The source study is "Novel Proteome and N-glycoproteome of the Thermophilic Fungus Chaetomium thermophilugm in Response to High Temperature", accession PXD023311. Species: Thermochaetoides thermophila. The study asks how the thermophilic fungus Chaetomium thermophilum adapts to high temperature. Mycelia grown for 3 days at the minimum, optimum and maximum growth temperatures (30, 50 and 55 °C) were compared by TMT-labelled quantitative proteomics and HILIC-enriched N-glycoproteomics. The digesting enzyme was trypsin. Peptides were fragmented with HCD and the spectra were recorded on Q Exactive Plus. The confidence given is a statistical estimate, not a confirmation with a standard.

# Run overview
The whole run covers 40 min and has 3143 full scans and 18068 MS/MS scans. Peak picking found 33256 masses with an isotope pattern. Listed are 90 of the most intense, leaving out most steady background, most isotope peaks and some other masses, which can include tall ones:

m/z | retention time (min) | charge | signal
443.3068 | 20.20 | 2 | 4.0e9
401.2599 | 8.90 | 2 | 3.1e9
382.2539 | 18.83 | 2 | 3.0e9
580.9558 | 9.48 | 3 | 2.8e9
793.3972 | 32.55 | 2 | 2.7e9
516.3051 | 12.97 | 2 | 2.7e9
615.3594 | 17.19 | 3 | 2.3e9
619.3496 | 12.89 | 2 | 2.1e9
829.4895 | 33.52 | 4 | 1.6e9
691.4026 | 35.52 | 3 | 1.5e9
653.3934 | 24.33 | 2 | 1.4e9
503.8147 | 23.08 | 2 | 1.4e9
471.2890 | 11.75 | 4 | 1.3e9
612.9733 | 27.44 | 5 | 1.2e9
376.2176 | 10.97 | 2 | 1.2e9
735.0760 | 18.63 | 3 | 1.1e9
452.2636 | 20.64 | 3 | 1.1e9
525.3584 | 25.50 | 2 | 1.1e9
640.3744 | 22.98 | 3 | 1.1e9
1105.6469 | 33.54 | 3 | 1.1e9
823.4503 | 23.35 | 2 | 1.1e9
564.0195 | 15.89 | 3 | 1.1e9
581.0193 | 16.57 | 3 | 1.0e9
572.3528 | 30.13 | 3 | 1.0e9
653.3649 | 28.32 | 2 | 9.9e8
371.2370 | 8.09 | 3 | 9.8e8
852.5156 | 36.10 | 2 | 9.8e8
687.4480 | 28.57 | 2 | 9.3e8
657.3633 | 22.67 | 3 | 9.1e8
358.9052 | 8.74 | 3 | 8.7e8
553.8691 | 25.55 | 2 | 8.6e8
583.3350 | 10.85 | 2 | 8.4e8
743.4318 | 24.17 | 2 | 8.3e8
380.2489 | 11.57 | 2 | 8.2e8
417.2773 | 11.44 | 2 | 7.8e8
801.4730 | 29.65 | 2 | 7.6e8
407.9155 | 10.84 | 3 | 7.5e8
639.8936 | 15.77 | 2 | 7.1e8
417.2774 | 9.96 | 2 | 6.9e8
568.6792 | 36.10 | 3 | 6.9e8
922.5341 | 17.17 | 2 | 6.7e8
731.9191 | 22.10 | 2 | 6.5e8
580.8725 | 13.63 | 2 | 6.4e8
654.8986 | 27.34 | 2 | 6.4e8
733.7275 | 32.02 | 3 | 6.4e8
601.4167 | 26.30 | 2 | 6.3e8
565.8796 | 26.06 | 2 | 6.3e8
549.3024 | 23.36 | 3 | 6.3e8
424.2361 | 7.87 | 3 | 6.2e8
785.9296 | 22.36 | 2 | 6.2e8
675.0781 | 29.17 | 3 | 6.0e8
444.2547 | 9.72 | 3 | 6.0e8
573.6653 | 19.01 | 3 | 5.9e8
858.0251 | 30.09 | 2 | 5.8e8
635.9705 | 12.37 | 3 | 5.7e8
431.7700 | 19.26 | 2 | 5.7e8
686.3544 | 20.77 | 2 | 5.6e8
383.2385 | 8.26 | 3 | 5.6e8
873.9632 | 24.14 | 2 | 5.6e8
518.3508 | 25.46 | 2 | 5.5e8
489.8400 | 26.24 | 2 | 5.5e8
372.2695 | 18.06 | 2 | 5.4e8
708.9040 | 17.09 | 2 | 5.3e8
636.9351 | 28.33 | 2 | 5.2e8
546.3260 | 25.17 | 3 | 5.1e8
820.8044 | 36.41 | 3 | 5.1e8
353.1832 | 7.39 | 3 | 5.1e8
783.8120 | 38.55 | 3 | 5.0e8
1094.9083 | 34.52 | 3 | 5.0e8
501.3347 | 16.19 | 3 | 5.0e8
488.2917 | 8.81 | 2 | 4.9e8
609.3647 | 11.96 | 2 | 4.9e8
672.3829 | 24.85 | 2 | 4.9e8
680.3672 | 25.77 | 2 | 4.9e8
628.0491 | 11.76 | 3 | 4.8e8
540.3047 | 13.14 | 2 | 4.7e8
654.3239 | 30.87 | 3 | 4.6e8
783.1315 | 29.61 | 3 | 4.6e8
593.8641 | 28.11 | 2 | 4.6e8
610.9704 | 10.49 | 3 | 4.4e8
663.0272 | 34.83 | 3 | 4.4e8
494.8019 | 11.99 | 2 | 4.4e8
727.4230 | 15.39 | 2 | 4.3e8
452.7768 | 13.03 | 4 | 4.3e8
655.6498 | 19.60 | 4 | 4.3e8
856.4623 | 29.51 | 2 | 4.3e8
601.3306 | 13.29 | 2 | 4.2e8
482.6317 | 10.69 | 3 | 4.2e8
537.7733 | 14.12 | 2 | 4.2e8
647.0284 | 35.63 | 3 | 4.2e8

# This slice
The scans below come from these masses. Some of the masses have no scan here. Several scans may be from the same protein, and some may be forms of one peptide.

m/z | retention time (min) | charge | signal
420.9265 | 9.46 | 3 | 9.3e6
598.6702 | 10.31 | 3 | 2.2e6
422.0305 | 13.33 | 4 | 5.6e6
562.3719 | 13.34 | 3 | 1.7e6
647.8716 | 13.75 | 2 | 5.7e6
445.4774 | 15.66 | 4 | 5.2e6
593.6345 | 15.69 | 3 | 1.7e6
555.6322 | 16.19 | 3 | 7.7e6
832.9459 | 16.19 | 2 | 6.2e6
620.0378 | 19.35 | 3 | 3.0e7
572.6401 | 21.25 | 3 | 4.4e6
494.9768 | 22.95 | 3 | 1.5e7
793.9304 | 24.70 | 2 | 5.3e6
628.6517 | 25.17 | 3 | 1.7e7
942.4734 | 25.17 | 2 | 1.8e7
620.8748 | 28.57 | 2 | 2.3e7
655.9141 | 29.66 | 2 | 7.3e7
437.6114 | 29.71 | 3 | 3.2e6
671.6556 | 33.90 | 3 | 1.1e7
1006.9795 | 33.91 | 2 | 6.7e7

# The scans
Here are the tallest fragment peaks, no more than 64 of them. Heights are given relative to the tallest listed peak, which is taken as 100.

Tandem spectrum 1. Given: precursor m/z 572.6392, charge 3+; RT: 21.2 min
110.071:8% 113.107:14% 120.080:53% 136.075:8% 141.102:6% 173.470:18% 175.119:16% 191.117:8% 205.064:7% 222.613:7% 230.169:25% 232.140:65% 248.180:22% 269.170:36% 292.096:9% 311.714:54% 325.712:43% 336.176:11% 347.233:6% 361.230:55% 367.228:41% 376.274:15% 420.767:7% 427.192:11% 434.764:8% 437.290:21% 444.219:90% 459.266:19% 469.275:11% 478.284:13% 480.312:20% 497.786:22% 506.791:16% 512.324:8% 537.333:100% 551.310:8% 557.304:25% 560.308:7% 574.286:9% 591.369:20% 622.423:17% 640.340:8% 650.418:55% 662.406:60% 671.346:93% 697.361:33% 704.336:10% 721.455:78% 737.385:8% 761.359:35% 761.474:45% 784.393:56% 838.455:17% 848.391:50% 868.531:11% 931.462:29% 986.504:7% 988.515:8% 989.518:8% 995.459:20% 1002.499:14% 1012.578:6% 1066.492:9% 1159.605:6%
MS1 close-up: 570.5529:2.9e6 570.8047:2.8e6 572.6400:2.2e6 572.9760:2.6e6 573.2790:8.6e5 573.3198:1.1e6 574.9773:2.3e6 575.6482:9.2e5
Fragment ions: y1+ (175.12), y2+ (232.14), y4+ (444.22), y4++ (222.61), y5+ (557.30), y6+ (704.34), y7+ (761.36), y8+ (848.39), y9+ (995.46), y10+ (1066.49), b1+ (367.23), b2+ (480.31), b3+ (537.33), b3++ (269.17), b4+ (650.42), b4++ (325.71), b5+ (721.46), b5++ (361.23), b6++ (434.76), b7++ (478.28), b8+ (1012.58), b8++ (506.79), b9+ (1159.61), y4-NH3+ (427.19), y6-CH4SO+ (640.34), y7-CH4SO+ (697.36), y8-CH4SO+ (784.39), y9-CH4SO+ (931.46), y10-CH4SO+ (1002.50), b7-H2O++ (469.28), b8-H2O++ (497.79), a4+ (622.42), parent-CH4SO+++ (551.31), internal-GM[+15.9949] (205.06), internal-SGM[+15.9949] (292.10), imm. H (110.07), imm. F (120.08), tag ion (230.17)
Assignment: [+229.1629]-HIGIAFSGM[+15.9949]IPDGR (very high)
From: Proteasome subunit alpha type (CTHT_0059300, G0SD84, Chaetomium thermophilum)

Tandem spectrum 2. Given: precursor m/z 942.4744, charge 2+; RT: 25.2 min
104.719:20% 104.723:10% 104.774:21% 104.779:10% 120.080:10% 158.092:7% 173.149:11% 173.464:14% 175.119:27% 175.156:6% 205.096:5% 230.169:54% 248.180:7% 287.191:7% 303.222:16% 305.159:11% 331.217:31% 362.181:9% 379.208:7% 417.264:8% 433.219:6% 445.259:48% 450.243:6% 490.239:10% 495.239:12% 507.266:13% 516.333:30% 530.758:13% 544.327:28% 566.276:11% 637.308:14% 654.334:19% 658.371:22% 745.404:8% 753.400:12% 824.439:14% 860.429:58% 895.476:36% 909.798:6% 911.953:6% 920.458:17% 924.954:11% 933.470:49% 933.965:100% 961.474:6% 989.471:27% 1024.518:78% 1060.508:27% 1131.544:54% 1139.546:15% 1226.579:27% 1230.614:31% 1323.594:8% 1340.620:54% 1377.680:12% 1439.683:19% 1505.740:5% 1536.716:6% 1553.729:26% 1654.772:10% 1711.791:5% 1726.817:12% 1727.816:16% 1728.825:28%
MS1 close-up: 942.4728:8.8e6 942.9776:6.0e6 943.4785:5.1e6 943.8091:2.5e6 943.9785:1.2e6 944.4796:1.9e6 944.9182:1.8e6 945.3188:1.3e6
Fragment ions: y1+ (175.12), y3+ (379.21), y4+ (450.24), y5+ (507.27), y6+ (654.33), y7+ (753.40), y8+ (824.44), y9+ (895.48), y10+ (1024.52), y11+ (1139.55), y12+ (1226.58), y13+ (1340.62), y14+ (1439.68), y15+ (1553.73), b1+ (331.22), b2+ (445.26), b3+ (544.33), b4+ (658.37), b5+ (745.40), b6+ (860.43), b7+ (989.47), b8+ (1060.51), b9+ (1131.54), b10+ (1230.61), b11+ (1377.68), b13+ (1505.74), y1-NH3+ (158.09), y2-NH3+ (305.16), y3-NH3+ (362.18), y4-NH3+ (433.22), y5-NH3+ (490.24), y6-NH3+ (637.31), y13-NH3+ (1323.59), y15-NH3+ (1536.72), a1+ (303.22), a2+ (417.26), a3+ (516.33), a7+ (961.47), parent-H2O++ (933.47), parent-NH3++ (933.97), internal-FG (205.10), imm. F (120.08), tag ion (230.17)
Assignment: [+229.1629]-TNVNSDEAAVFGAGFR (very high)
From: Heat shock protein 70-like protein (CTHT_0015230, G0S1X9, Chaetomium thermophilum)

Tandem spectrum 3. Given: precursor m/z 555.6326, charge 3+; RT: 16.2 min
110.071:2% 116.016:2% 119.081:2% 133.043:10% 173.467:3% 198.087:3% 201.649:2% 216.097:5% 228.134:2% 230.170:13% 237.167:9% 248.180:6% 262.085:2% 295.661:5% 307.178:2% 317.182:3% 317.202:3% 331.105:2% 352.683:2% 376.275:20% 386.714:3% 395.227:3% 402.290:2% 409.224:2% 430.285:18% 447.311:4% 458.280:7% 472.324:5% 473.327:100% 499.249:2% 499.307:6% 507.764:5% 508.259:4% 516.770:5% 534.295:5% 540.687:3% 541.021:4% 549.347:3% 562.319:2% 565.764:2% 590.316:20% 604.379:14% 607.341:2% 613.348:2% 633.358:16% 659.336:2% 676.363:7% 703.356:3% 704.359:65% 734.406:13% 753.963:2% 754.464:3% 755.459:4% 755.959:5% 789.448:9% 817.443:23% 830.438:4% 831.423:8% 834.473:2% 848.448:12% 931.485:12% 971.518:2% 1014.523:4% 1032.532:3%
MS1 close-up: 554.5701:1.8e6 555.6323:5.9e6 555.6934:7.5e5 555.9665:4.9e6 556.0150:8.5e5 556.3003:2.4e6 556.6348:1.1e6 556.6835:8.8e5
Fragment ions: y1+ (376.28), y2+ (473.33), y2++ (237.17), y3+ (633.36), y3++ (317.18), y4+ (734.41), y5+ (848.45), b1+ (317.20), b2+ (430.29), b3+ (590.32), b4+ (704.36), b5+ (817.44), b6+ (931.49), b7+ (1032.53), y5-H2O+ (830.44), y5-NH3+ (831.42), b7-H2O+ (1014.52), a2+ (402.29), a3+ (562.32), a4+ (676.36), a5+ (789.45), internal-NT-H2O (198.09), internal-NT (216.10), internal-NI (228.13), internal-TC[+57.0215] (262.09), imm. C(cam) (133.04), tag ion (230.17)
Assignment: [+229.1629]-SIC[+57.0215]NINTC[+57.0215]PK[+229.1629] (very high)
From: Maintenance of ploidy protein mob2 (CTHT_0052780, G0SDS1, Chaetomium thermophilum)

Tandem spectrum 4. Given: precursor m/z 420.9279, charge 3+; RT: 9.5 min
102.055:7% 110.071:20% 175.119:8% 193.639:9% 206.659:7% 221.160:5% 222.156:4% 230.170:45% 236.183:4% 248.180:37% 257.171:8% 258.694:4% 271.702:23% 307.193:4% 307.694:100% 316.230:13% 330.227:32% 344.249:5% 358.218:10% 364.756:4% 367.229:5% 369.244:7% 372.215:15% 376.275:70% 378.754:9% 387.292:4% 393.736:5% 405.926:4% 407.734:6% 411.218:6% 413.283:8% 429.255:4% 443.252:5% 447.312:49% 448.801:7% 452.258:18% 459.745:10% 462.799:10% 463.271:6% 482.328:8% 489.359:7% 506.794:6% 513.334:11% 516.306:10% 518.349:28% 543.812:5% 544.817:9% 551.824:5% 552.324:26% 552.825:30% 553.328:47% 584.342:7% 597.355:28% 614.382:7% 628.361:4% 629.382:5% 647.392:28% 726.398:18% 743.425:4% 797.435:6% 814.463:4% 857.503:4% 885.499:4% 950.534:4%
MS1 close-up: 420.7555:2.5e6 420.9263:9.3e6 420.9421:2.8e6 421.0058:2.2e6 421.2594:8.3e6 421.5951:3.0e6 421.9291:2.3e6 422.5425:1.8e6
Fragment ions: y1+ (376.28), y2+ (447.31), y3+ (518.35), y4+ (647.39), b1++ (193.64), b3+ (614.38), b3++ (307.69), b4+ (743.43), b4++ (372.22), b5+ (814.46), b5++ (407.73), b6+ (885.50), b6++ (443.25), y4-H2O+ (629.38), b2-NH3+ (482.33), b3-NH3+ (597.36), b4-NH3+ (726.40), b5-NH3+ (797.44), a6+ (857.50), imm. E (102.06), tag ion (230.17)
Assignment: [+229.1629]-RIDEAAK[+229.1629] (moderate); else [+229.1629]-RLDEAAK[+229.1629] (very low)
From: Heat shock protein 70-like protein (CTHT_0015230, G0S1X9, Chaetomium thermophilum)

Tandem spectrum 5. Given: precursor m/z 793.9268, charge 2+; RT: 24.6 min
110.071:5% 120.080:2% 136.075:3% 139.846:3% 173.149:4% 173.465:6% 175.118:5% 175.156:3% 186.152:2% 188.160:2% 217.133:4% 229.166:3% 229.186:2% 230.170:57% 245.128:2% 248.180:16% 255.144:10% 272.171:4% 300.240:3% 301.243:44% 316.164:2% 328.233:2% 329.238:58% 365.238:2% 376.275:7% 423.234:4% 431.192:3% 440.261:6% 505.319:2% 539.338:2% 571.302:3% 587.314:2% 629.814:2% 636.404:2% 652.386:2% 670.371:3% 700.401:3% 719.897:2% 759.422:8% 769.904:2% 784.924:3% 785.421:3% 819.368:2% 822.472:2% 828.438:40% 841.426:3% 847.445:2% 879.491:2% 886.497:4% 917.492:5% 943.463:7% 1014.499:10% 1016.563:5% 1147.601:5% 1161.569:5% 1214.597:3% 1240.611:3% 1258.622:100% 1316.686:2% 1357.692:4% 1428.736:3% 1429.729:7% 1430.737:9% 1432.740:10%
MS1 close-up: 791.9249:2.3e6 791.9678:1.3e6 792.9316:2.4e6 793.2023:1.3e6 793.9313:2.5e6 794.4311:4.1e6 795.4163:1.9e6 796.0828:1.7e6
Fragment ions: y1+ (175.12), y2+ (272.17), y4+ (440.26), y5+ (571.30), y6+ (670.37), y8+ (828.44), y9+ (943.46), y10+ (1014.50), y11+ (1161.57), y12+ (1258.62), y12++ (629.81), b1+ (329.24), b5+ (759.42), b7+ (917.49), b8+ (1016.56), b9+ (1147.60), y2-NH3+ (255.14), y4-NH3+ (423.23), y12-H2O+ (1240.61), a1+ (301.24), parent-H2O++ (784.92), parent-NH3++ (785.42), internal-PF-CO (217.13), internal-PF (245.13), internal-PFA (316.16), internal-PFAD (431.19), imm. F (120.08), tag ion (230.17)
Assignment: [+229.1629]-VPFADGTVMPAPR (very high)
From: Dehydrogenase-like protein (CTHT_0027390, G0S745, Chaetomium thermophilum)

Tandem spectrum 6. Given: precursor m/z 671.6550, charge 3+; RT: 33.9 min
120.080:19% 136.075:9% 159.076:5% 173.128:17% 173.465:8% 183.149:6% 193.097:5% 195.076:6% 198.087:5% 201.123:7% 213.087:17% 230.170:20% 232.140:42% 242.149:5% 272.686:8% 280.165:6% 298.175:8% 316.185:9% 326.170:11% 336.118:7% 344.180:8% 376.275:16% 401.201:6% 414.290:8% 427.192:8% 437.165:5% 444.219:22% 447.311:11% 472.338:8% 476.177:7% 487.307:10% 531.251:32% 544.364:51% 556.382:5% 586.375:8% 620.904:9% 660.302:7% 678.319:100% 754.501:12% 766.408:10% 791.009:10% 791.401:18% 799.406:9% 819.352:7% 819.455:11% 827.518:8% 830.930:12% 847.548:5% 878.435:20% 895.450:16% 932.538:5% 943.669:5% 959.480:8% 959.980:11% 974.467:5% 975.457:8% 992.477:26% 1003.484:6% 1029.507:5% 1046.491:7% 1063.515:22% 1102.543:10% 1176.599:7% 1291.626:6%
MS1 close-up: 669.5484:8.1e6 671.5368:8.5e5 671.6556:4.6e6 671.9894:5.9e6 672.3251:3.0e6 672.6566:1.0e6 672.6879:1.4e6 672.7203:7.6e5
Fragment ions: y2+ (232.14), y4+ (444.22), y5+ (531.25), y6+ (678.32), y7+ (791.40), y8+ (878.44), y9+ (992.48), y10+ (1063.52), y11+ (1176.60), y12+ (1291.63), b3+ (344.18), b4+ (401.20), y4-NH3+ (427.19), y6-H2O+ (660.30), y9-H2O+ (974.47), y9-NH3+ (975.46), y10-NH3+ (1046.49), b2-H2O+ (213.09), b3-H2O+ (326.17), b8-H2O+ (819.35), a3+ (316.19), internal-GT (159.08), internal-SI-CO (173.13), internal-SI (201.12), internal-GYD (336.12), internal-TGYD (437.17), imm. F (120.08), imm. Y (136.08)
Assignment: [+42.0106]-TSIGTGYDLANSIFSPDGR (very high)
From: Proteasome subunit alpha type (CTHT_0059300, G0SD84, Chaetomium thermophilum)

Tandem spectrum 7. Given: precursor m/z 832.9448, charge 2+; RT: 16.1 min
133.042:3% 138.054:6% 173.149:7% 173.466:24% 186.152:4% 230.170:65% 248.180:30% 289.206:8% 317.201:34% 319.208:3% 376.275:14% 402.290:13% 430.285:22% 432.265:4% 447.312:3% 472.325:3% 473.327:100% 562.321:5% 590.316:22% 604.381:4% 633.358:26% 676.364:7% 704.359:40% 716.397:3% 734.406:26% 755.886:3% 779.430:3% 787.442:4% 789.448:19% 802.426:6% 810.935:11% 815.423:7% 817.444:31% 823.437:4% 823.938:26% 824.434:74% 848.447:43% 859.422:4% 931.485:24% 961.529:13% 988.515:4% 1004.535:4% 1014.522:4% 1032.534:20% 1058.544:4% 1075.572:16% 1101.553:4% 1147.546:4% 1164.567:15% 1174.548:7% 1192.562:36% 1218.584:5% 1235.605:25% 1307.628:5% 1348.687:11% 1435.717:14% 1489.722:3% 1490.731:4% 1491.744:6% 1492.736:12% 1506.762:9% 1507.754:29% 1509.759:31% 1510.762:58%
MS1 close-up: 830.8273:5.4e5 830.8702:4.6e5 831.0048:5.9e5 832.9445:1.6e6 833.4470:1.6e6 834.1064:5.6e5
The same neutral mass as scan 3, at another charge and at about the same time. Recurring here: that scan's b5+, b6+, b7+, y1+, y2+, y3+, y4+ and y5+.
Fragment ions: y1+ (376.28), y2+ (473.33), y3+ (633.36), y4+ (734.41), y5+ (848.45), y6+ (961.53), y7+ (1075.57), y8+ (1235.61), y9+ (1348.69), b1+ (317.20), b2+ (430.29), b3+ (590.32), b4+ (704.36), b5+ (817.44), b6+ (931.49), b7+ (1032.53), b8+ (1192.56), y4-H2O+ (716.40), y7-NH3+ (1058.54), y8-NH3+ (1218.58), b7-H2O+ (1014.52), b8-H2O+ (1174.55), a1+ (289.21), a2+ (402.29), a3+ (562.32), a4+ (676.36), a5+ (789.45), a7+ (1004.54), a8+ (1164.57), parent-H2O++ (823.94), parent-NH3++ (824.43), imm. C(cam) (133.04), tag ion (230.17)
Assignment: [+229.1629]-SIC[+57.0215]NINTC[+57.0215]PK[+229.1629] (very high)
From: Maintenance of ploidy protein mob2 (CTHT_0052780, G0SDS1, Chaetomium thermophilum)

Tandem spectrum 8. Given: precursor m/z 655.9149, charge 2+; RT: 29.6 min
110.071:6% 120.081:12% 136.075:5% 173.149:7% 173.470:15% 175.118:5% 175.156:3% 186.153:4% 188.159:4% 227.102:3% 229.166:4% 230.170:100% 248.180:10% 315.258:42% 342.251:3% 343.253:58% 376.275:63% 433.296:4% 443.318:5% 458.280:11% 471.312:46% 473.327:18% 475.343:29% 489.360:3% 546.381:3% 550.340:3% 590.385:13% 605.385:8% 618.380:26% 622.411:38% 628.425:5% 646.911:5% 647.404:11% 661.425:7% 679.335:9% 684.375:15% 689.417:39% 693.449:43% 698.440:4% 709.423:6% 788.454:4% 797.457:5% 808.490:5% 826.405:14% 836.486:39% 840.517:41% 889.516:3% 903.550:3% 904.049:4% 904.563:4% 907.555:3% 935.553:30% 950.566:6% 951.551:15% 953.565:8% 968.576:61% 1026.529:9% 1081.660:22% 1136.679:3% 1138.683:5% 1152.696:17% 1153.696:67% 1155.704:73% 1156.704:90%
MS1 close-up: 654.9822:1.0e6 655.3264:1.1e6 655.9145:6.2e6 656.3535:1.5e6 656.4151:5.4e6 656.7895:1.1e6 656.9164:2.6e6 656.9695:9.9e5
Fragment ions: y1+ (376.28), y2+ (475.34), y3+ (622.41), y4+ (693.45), y5+ (840.52), y6+ (968.58), b1+ (343.25), b2+ (471.31), b3+ (618.38), b4+ (689.42), b5+ (836.49), b6+ (935.55), y3-NH3+ (605.39), y6-NH3+ (951.55), a1+ (315.26), a2+ (443.32), a3+ (590.39), a4+ (661.43), a5+ (808.49), a6+ (907.56), parent-H2O++ (646.91), parent-NH3++ (647.40), imm. F (120.08), tag ion (230.17)
Assignment: [+229.1629]-IQFAFVK[+229.1629] (very high)
From: Putative actin binding protein (CTHT_0059400, G0SER2, Chaetomium thermophilum)

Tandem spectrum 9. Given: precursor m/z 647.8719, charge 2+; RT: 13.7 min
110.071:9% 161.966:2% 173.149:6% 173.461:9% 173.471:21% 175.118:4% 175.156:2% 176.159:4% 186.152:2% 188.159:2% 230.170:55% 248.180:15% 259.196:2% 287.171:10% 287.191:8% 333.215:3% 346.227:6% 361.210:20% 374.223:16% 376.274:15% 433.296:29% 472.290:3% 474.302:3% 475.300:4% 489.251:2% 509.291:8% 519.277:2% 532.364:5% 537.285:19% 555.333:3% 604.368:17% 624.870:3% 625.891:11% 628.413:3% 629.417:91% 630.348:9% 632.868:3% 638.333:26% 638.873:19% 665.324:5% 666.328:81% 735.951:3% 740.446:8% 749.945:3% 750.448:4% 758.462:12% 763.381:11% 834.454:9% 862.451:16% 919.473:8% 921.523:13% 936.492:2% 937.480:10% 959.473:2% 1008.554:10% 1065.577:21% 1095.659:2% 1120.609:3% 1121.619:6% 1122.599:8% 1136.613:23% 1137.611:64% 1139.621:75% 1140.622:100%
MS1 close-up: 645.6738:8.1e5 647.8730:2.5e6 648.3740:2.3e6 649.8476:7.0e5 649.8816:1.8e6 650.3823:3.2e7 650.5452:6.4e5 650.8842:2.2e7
Fragment ions: y1+ (376.27), y2+ (433.30), y3+ (532.36), y4+ (629.42), y5+ (758.46), y6+ (921.52), y7+ (1008.55), b1+ (287.19), b2+ (374.22), b3+ (537.29), b4+ (666.33), b5+ (763.38), b6+ (862.45), b7+ (919.47), y5-H2O+ (740.45), b3-H2O+ (519.28), a1+ (259.20), a2+ (346.23), a3+ (509.29), a4+ (638.33), a6+ (834.45), parent-H2O++ (638.87), tag ion (230.17)
Assignment: [+229.1629]-GSYEPVGK[+229.1629] (very high)
From: Putative actin binding protein (CTHT_0059400, G0SER2, Chaetomium thermophilum)

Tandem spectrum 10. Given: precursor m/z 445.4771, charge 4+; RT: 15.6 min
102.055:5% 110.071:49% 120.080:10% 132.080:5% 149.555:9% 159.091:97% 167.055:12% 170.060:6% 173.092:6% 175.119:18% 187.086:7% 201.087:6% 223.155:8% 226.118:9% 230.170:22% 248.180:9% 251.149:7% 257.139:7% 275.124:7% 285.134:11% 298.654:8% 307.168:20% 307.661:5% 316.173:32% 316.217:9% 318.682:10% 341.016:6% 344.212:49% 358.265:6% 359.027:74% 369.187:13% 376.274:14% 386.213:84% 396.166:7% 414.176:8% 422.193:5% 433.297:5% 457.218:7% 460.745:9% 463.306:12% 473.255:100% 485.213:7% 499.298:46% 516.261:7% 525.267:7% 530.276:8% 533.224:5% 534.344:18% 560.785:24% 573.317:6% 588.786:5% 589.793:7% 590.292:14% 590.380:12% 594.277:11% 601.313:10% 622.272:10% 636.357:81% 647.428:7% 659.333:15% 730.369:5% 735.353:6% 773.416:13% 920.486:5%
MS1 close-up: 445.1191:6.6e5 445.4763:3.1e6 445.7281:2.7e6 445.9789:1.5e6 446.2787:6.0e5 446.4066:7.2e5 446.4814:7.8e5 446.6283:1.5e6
Fragment ions: y1+ (175.12), y3+ (386.21), y4+ (499.30), y5+ (636.36), y5++ (318.68), y6+ (773.42), y7+ (920.49), y7++ (460.75), y8++ (525.27), y9++ (560.79), b1+ (344.21), b2+ (473.26), b3+ (659.33), b4+ (730.37), y3-NH3+ (369.19), y8-H2O++ (516.26), a1+ (316.22), internal-AE-CO (173.09), internal-AE (201.09), internal-HI-CO (223.16), internal-HI (251.15), internal-FH-CO (257.14), internal-HH (275.12), internal-FH (285.13), internal-EFH-H2O (396.17), internal-EFH (414.18), internal-FHH (422.19), internal-AEFH (485.21), imm. E (102.06), imm. H (110.07), imm. F (120.08), imm. W (159.09), tag ion (230.17)
Assignment: [+229.1629]-NEWAEFHHIPNR (very high)
From: dynamin GTPase (CTHT_0059440, G0SER5, Chaetomium thermophilum)

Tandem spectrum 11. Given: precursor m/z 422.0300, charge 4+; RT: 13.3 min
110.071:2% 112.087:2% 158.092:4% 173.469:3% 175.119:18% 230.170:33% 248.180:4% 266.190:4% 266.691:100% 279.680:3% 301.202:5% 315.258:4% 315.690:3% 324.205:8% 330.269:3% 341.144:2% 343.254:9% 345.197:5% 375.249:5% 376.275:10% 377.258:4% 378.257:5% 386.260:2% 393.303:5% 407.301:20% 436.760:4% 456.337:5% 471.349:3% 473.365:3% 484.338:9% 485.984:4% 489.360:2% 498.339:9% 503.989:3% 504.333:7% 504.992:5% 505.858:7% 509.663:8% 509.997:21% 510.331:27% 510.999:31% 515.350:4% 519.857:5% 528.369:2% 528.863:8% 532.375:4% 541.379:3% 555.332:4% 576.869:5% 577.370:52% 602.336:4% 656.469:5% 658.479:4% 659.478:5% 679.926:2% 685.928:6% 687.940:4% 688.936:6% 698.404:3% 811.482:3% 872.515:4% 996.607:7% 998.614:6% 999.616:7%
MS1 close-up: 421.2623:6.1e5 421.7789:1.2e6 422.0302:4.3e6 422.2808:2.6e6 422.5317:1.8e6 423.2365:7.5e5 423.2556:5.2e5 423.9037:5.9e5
Fragment ions: y1+ (175.12), y2+ (532.38), y2++ (266.69), y3++ (324.21), y6+ (872.52), y6++ (436.76), b1+ (343.25), b2+ (456.34), b3++ (407.30), b5++ (484.34), b6++ (519.86), b7++ (577.37), b8+++ (504.33), y1-NH3+ (158.09), y2-NH3+ (515.35), y3-NH3++ (315.69), a1+ (315.26), internal-PGAN[+0.9840] (341.14), internal-LK[+229.1629] (471.35), internal-PGAN[+0.9840]K[+229.1629] (698.40), imm. R-NH3 (112.09), tag ion (230.17)
Assignment: [+229.1629]-LLK[+229.1629]PGAN[+0.9840]K[+229.1629]R (very high)
From: Proteasome subunit alpha type (CTHT_0059300, G0SD84, Chaetomium thermophilum)

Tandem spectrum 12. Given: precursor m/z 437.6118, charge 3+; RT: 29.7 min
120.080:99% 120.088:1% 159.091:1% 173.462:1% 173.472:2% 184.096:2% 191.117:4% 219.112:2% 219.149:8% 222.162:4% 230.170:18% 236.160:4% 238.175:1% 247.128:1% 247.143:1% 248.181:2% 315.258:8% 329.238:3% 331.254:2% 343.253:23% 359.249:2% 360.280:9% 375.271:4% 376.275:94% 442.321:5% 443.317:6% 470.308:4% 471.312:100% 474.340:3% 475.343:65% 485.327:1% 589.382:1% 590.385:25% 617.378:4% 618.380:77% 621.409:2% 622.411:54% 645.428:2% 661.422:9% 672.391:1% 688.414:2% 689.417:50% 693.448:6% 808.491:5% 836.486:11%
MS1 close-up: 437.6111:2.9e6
Same neutral mass as scan 8, in a different charge state and at about the same time. The peaks in common include that scan's b2+, b3+, b4+, b5+, y1+, y2+, y3+ and y4+.
Fragment ions: y1+ (376.28), y2+ (475.34), y2++ (238.18), y3+ (622.41), y4+ (693.45), b1+ (343.25), b2+ (471.31), b3+ (618.38), b4+ (689.42), b5+ (836.49), y1-NH3+ (359.25), b4-NH3+ (672.39), a1+ (315.26), a2+ (443.32), a3+ (590.39), a4+ (661.42), a5+ (808.49), internal-FA-CO (191.12), internal-FA (219.11), internal-FV-CO (219.15), internal-FV (247.14), imm. F (120.08), tag ion (230.17)
Assignment: [+229.1629]-IQFAFVK[+229.1629] (very high)
From: Putative actin binding protein (CTHT_0059400, G0SER2, Chaetomium thermophilum)

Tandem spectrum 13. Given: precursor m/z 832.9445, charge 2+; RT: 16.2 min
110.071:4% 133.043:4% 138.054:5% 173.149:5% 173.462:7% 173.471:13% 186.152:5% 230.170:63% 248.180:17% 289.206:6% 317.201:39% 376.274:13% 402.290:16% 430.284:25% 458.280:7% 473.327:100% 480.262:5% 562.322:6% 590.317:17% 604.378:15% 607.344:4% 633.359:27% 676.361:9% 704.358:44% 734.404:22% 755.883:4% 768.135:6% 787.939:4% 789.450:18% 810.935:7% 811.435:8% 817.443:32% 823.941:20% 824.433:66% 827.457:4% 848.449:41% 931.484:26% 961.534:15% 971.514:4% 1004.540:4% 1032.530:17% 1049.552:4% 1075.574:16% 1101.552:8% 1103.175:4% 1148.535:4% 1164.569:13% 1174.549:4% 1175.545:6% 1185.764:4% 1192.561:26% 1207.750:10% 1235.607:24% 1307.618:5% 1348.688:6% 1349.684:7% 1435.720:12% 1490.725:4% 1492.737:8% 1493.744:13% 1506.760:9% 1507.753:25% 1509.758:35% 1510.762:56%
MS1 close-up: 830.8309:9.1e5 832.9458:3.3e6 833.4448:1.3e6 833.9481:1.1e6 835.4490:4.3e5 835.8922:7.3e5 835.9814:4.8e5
The same precursor as scan 7 and at about the same time. Recurring here: that scan's y2+, y3+, y4+, y5+, y6+, y7+, y8+ and y9+.
Fragment ions: y1+ (376.27), y2+ (473.33), y3+ (633.36), y4+ (734.40), y5+ (848.45), y6+ (961.53), y7+ (1075.57), y8+ (1235.61), y9+ (1348.69), b1+ (317.20), b2+ (430.28), b3+ (590.32), b4+ (704.36), b5+ (817.44), b6+ (931.48), b7+ (1032.53), b8+ (1192.56), b8-H2O+ (1174.55), b8-NH3+ (1175.55), a1+ (289.21), a2+ (402.29), a3+ (562.32), a4+ (676.36), a5+ (789.45), a7+ (1004.54), a8+ (1164.57), parent-H2O++ (823.94), parent-NH3++ (824.43), imm. C(cam) (133.04), tag ion (230.17), y9+ isotope (1349.68)
Assignment: [+229.1629]-SIC[+57.0215]NINTC[+57.0215]PK[+229.1629] (very high)
From: Maintenance of ploidy protein mob2 (CTHT_0052780, G0SDS1, Chaetomium thermophilum)

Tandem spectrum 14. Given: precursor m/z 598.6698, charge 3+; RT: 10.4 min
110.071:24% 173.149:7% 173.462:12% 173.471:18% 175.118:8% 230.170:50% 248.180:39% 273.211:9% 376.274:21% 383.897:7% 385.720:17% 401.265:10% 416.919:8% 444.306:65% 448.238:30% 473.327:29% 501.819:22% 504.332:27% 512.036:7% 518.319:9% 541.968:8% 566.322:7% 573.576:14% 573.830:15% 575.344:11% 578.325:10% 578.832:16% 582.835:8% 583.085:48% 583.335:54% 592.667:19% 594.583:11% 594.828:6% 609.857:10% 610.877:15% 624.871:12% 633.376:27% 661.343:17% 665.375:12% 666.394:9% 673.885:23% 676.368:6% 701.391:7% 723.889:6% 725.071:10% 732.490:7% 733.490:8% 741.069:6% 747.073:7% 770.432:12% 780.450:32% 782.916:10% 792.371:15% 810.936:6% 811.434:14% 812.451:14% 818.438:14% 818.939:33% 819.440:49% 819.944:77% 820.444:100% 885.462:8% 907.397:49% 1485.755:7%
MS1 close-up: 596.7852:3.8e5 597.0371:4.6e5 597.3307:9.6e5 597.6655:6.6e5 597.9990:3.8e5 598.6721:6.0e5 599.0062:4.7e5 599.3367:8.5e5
Fragment ions: y1+ (376.27), y2+ (473.33), y4++ (444.31), y5++ (501.82), y7++ (609.86), y8++ (673.89), b1+ (448.24), b4+ (792.37), b5+ (907.40), b7++ (661.34), y8-NH3++ (665.38), parent-H2O+++ (592.67), tag ion (230.17)
Assignment: [+229.1629]-W[+31.9898]QTDDGK[+229.1629]PK[+229.1629] (high)
From: Heat shock protein 70-like protein (CTHT_0015230, G0S1X9, Chaetomium thermophilum)

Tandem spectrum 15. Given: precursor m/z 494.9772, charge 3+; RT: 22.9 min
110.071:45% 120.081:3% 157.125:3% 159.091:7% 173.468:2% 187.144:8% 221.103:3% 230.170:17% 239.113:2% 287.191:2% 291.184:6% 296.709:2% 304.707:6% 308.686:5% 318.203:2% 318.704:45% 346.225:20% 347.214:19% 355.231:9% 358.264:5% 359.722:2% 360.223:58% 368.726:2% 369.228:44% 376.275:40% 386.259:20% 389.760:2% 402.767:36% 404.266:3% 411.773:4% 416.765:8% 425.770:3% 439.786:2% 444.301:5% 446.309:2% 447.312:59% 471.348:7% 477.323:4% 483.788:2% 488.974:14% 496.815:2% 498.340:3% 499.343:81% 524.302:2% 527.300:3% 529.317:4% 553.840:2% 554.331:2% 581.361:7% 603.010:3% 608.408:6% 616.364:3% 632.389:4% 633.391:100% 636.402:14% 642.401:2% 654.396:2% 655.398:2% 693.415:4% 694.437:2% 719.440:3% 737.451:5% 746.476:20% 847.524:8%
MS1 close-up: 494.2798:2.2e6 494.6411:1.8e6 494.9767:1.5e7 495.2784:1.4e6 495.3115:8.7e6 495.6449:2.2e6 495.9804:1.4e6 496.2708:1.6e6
Fragment ions: y1+ (376.28), y2+ (447.31), y3+ (633.39), y4+ (746.48), y5+ (847.52), b1+ (287.19), b2+ (386.26), b3+ (499.34), b4+ (636.40), b4++ (318.70), b5+ (737.45), b5++ (369.23), b6++ (425.77), b8++ (554.33), y3-NH3+ (616.36), y3-NH3++ (308.69), y6-H2O++ (483.79), b5-H2O+ (719.44), b5-H2O++ (360.22), b6-H2O++ (416.77), a2+ (358.26), a3+ (471.35), a4+ (608.41), parent-H2O+++ (488.97), internal-HT-H2O (221.10), internal-HT (239.11), imm. H (110.07), imm. W (159.09), tag ion (230.17)
Assignment: [+229.1629]-GVLHTIWAK[+229.1629] (very high)
From: Uncharacterized protein (CTHT_0059380, G0SER0, Chaetomium thermophilum)

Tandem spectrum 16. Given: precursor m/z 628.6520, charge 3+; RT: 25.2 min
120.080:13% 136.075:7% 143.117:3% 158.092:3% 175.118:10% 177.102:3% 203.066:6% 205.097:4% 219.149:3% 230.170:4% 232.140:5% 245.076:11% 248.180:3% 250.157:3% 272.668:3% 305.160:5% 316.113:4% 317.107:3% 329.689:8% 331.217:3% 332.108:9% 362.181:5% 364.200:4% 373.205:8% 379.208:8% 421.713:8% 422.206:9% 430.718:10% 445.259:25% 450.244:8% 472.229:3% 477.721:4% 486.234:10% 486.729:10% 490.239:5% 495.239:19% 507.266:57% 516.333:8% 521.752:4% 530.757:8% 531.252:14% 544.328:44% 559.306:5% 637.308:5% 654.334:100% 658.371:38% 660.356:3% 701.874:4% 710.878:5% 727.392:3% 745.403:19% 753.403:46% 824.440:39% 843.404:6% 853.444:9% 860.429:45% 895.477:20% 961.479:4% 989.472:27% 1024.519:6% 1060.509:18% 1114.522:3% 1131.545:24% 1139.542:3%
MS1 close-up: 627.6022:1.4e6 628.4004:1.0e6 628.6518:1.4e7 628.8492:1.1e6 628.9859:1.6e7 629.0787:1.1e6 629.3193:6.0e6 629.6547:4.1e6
Same neutral mass as scan 2, in a different charge state and at about the same time. Recurring here: that scan's y4+, y5+, y6+, y7+, y8+, y9+, y10+ and y11+.
Fragment ions: y1+ (175.12), y3+ (379.21), y4+ (450.24), y5+ (507.27), y6+ (654.33), y7+ (753.40), y8+ (824.44), y9+ (895.48), y10+ (1024.52), y11+ (1139.54), b1+ (331.22), b2+ (445.26), b3+ (544.33), b4+ (658.37), b5+ (745.40), b6+ (860.43), b7+ (989.47), b8+ (1060.51), b9+ (1131.55), y1-NH3+ (158.09), y2-NH3+ (305.16), y3-NH3+ (362.18), y5-NH3+ (490.24), y6-NH3+ (637.31), b5-H2O+ (727.39), b6-NH3+ (843.40), b9-NH3+ (1114.52), a3+ (516.33), a7+ (961.48), internal-FG-CO (177.10), internal-SD (203.07), internal-FG (205.10), internal-DE (245.08), internal-DEA (316.11), internal-NSD (317.11), internal-SDE (332.11), imm. F (120.08), tag ion (230.17)
Assignment: [+229.1629]-TNVNSDEAAVFGAGFR (very high)
From: Heat shock protein 70-like protein (CTHT_0015230, G0S1X9, Chaetomium thermophilum)

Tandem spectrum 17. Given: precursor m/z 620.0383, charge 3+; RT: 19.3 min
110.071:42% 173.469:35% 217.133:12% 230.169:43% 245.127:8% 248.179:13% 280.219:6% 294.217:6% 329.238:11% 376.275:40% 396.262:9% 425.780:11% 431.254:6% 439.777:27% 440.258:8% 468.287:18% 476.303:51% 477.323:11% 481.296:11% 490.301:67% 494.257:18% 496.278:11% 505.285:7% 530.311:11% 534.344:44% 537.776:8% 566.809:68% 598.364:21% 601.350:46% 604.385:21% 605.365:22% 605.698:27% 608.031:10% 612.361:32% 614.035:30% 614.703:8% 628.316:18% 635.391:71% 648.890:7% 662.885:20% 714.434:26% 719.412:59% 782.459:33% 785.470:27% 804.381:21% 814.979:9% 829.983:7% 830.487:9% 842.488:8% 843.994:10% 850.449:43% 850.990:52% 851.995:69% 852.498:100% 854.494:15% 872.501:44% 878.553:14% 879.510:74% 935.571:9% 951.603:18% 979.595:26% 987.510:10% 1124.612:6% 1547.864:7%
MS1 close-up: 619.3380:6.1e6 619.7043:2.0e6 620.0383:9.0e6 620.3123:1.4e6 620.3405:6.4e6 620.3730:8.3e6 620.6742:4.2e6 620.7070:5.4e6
Fragment ions: y1+ (376.28), y2+ (477.32), y3+ (534.34), y4+ (635.39), y5+ (782.46), y6+ (879.51), y6++ (440.26), y9+ (1124.61), b1++ (294.22), b3++ (396.26), b4+ (878.55), b4++ (439.78), b5+ (979.60), b5++ (490.30), b7++ (612.36), b8++ (662.89), y6-H2O++ (431.25), b5-H2O++ (481.30), b6-NH3++ (530.31), a5+ (951.60), parent-H2O+++ (614.04), tag ion (230.17)
Assignment: [+229.1629]-K[+229.1629]FGSTPFTGTK[+229.1629] (very high)
From: Putative actin binding protein (CTHT_0059400, G0SER2, Chaetomium thermophilum)

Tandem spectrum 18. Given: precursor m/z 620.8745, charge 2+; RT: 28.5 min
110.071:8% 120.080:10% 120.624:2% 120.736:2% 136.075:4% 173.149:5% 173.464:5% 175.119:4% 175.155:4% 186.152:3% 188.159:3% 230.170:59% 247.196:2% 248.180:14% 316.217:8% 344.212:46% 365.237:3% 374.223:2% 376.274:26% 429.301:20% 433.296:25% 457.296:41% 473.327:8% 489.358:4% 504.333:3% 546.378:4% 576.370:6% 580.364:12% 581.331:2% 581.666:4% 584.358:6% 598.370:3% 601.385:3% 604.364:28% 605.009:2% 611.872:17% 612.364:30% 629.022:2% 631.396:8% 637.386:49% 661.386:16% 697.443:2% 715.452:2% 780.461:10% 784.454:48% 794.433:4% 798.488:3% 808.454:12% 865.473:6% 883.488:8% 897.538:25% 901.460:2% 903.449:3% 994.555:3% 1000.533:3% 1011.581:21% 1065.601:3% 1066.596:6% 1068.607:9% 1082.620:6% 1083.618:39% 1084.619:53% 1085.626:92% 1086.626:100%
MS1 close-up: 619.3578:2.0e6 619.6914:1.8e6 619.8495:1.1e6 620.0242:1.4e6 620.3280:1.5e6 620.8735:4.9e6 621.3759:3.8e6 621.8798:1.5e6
Fragment ions: y1+ (376.27), y2+ (433.30), y3+ (580.36), y4+ (637.39), y5+ (784.45), y6+ (897.54), b1+ (344.21), b2+ (457.30), b3+ (604.36), b4+ (661.39), b5+ (808.45), b6+ (865.47), a1+ (316.22), a2+ (429.30), a3+ (576.37), a5+ (780.46), parent-H2O++ (611.87), parent-NH3++ (612.36), imm. F (120.08), tag ion (230.17)
Assignment: [+229.1629]-NLFGFGK[+229.1629] (very high)
From: Heat shock protein 70-like protein (CTHT_0015230, G0S1X9, Chaetomium thermophilum)

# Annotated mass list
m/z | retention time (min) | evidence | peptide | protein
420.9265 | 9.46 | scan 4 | [+229.1629]-RIDEAAK[+229.1629] (I or L uncertain) | Heat shock protein 70-like protein (G0S1X9)
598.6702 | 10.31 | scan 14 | [+229.1629]-W[+31.9898]QTDDGK[+229.1629]PK[+229.1629] | Heat shock protein 70-like protein (G0S1X9)
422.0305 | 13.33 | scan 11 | [+229.1629]-LLK[+229.1629]PGAN[+0.9840]K[+229.1629]R | Proteasome subunit alpha type (G0SD84)
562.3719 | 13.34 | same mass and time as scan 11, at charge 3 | [+229.1629]-LLK[+229.1629]PGAN[+0.9840]K[+229.1629]R | Proteasome subunit alpha type (G0SD84)
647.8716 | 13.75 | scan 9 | [+229.1629]-GSYEPVGK[+229.1629] | Putative actin binding protein (G0SER2)
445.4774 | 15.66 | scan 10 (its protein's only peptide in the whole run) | [+229.1629]-NEWAEFHHIPNR | dynamin GTPase (G0SER5) (rests on one peptide)
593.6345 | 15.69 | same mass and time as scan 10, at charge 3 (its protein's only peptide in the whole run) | [+229.1629]-NEWAEFHHIPNR | dynamin GTPase (G0SER5) (rests on one peptide)
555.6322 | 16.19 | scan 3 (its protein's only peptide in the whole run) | [+229.1629]-SIC[+57.0215]NINTC[+57.0215]PK[+229.1629] | Maintenance of ploidy protein mob2 (G0SDS1) (rests on one peptide)
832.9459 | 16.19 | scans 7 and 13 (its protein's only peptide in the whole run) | [+229.1629]-SIC[+57.0215]NINTC[+57.0215]PK[+229.1629] | Maintenance of ploidy protein mob2 (G0SDS1) (rests on one peptide)
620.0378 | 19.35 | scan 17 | [+229.1629]-K[+229.1629]FGSTPFTGTK[+229.1629] | Putative actin binding protein (G0SER2)
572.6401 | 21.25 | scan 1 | [+229.1629]-HIGIAFSGM[+15.9949]IPDGR | Proteasome subunit alpha type (G0SD84)
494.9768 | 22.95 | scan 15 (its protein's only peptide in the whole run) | [+229.1629]-GVLHTIWAK[+229.1629] | Uncharacterized protein (G0SER0) (rests on one peptide)
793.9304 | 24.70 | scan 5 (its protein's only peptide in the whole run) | [+229.1629]-VPFADGTVMPAPR | Dehydrogenase-like protein (G0S745) (rests on one peptide)
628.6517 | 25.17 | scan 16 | [+229.1629]-TNVNSDEAAVFGAGFR | Heat shock protein 70-like protein (G0S1X9)
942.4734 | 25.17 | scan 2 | [+229.1629]-TNVNSDEAAVFGAGFR | Heat shock protein 70-like protein (G0S1X9)
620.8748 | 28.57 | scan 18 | [+229.1629]-NLFGFGK[+229.1629] | Heat shock protein 70-like protein (G0S1X9)
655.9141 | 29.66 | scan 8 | [+229.1629]-IQFAFVK[+229.1629] | Putative actin binding protein (G0SER2)
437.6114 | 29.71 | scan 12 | [+229.1629]-IQFAFVK[+229.1629] | Putative actin binding protein (G0SER2)
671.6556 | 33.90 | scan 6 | [+42.0106]-TSIGTGYDLANSIFSPDGR | Proteasome subunit alpha type (G0SD84)
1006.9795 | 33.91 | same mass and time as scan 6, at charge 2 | [+42.0106]-TSIGTGYDLANSIFSPDGR | Proteasome subunit alpha type (G0SD84)

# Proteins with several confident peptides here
- Scans 1, 6 and 11: 3 peptides of Proteasome subunit alpha type (CTHT_0059300, G0SD84, Chaetomium thermophilum). These scans cover residues 2-20, 58-66 and 73-86 of its 295 residues.
- Scans 2, 4, 14, 16 and 18: 4 peptides of Heat shock protein 70-like protein (CTHT_0015230, G0S1X9, Chaetomium thermophilum). These scans cover residues 427-442, 469-477, 591-597 and 774-780 of its 1037 residues.
- Scans 8, 9, 12 and 17: 3 peptides of Putative actin binding protein (CTHT_0059400, G0SER2, Chaetomium thermophilum). These scans cover residues 81-87, 292-299 and 346-356 of its 789 residues.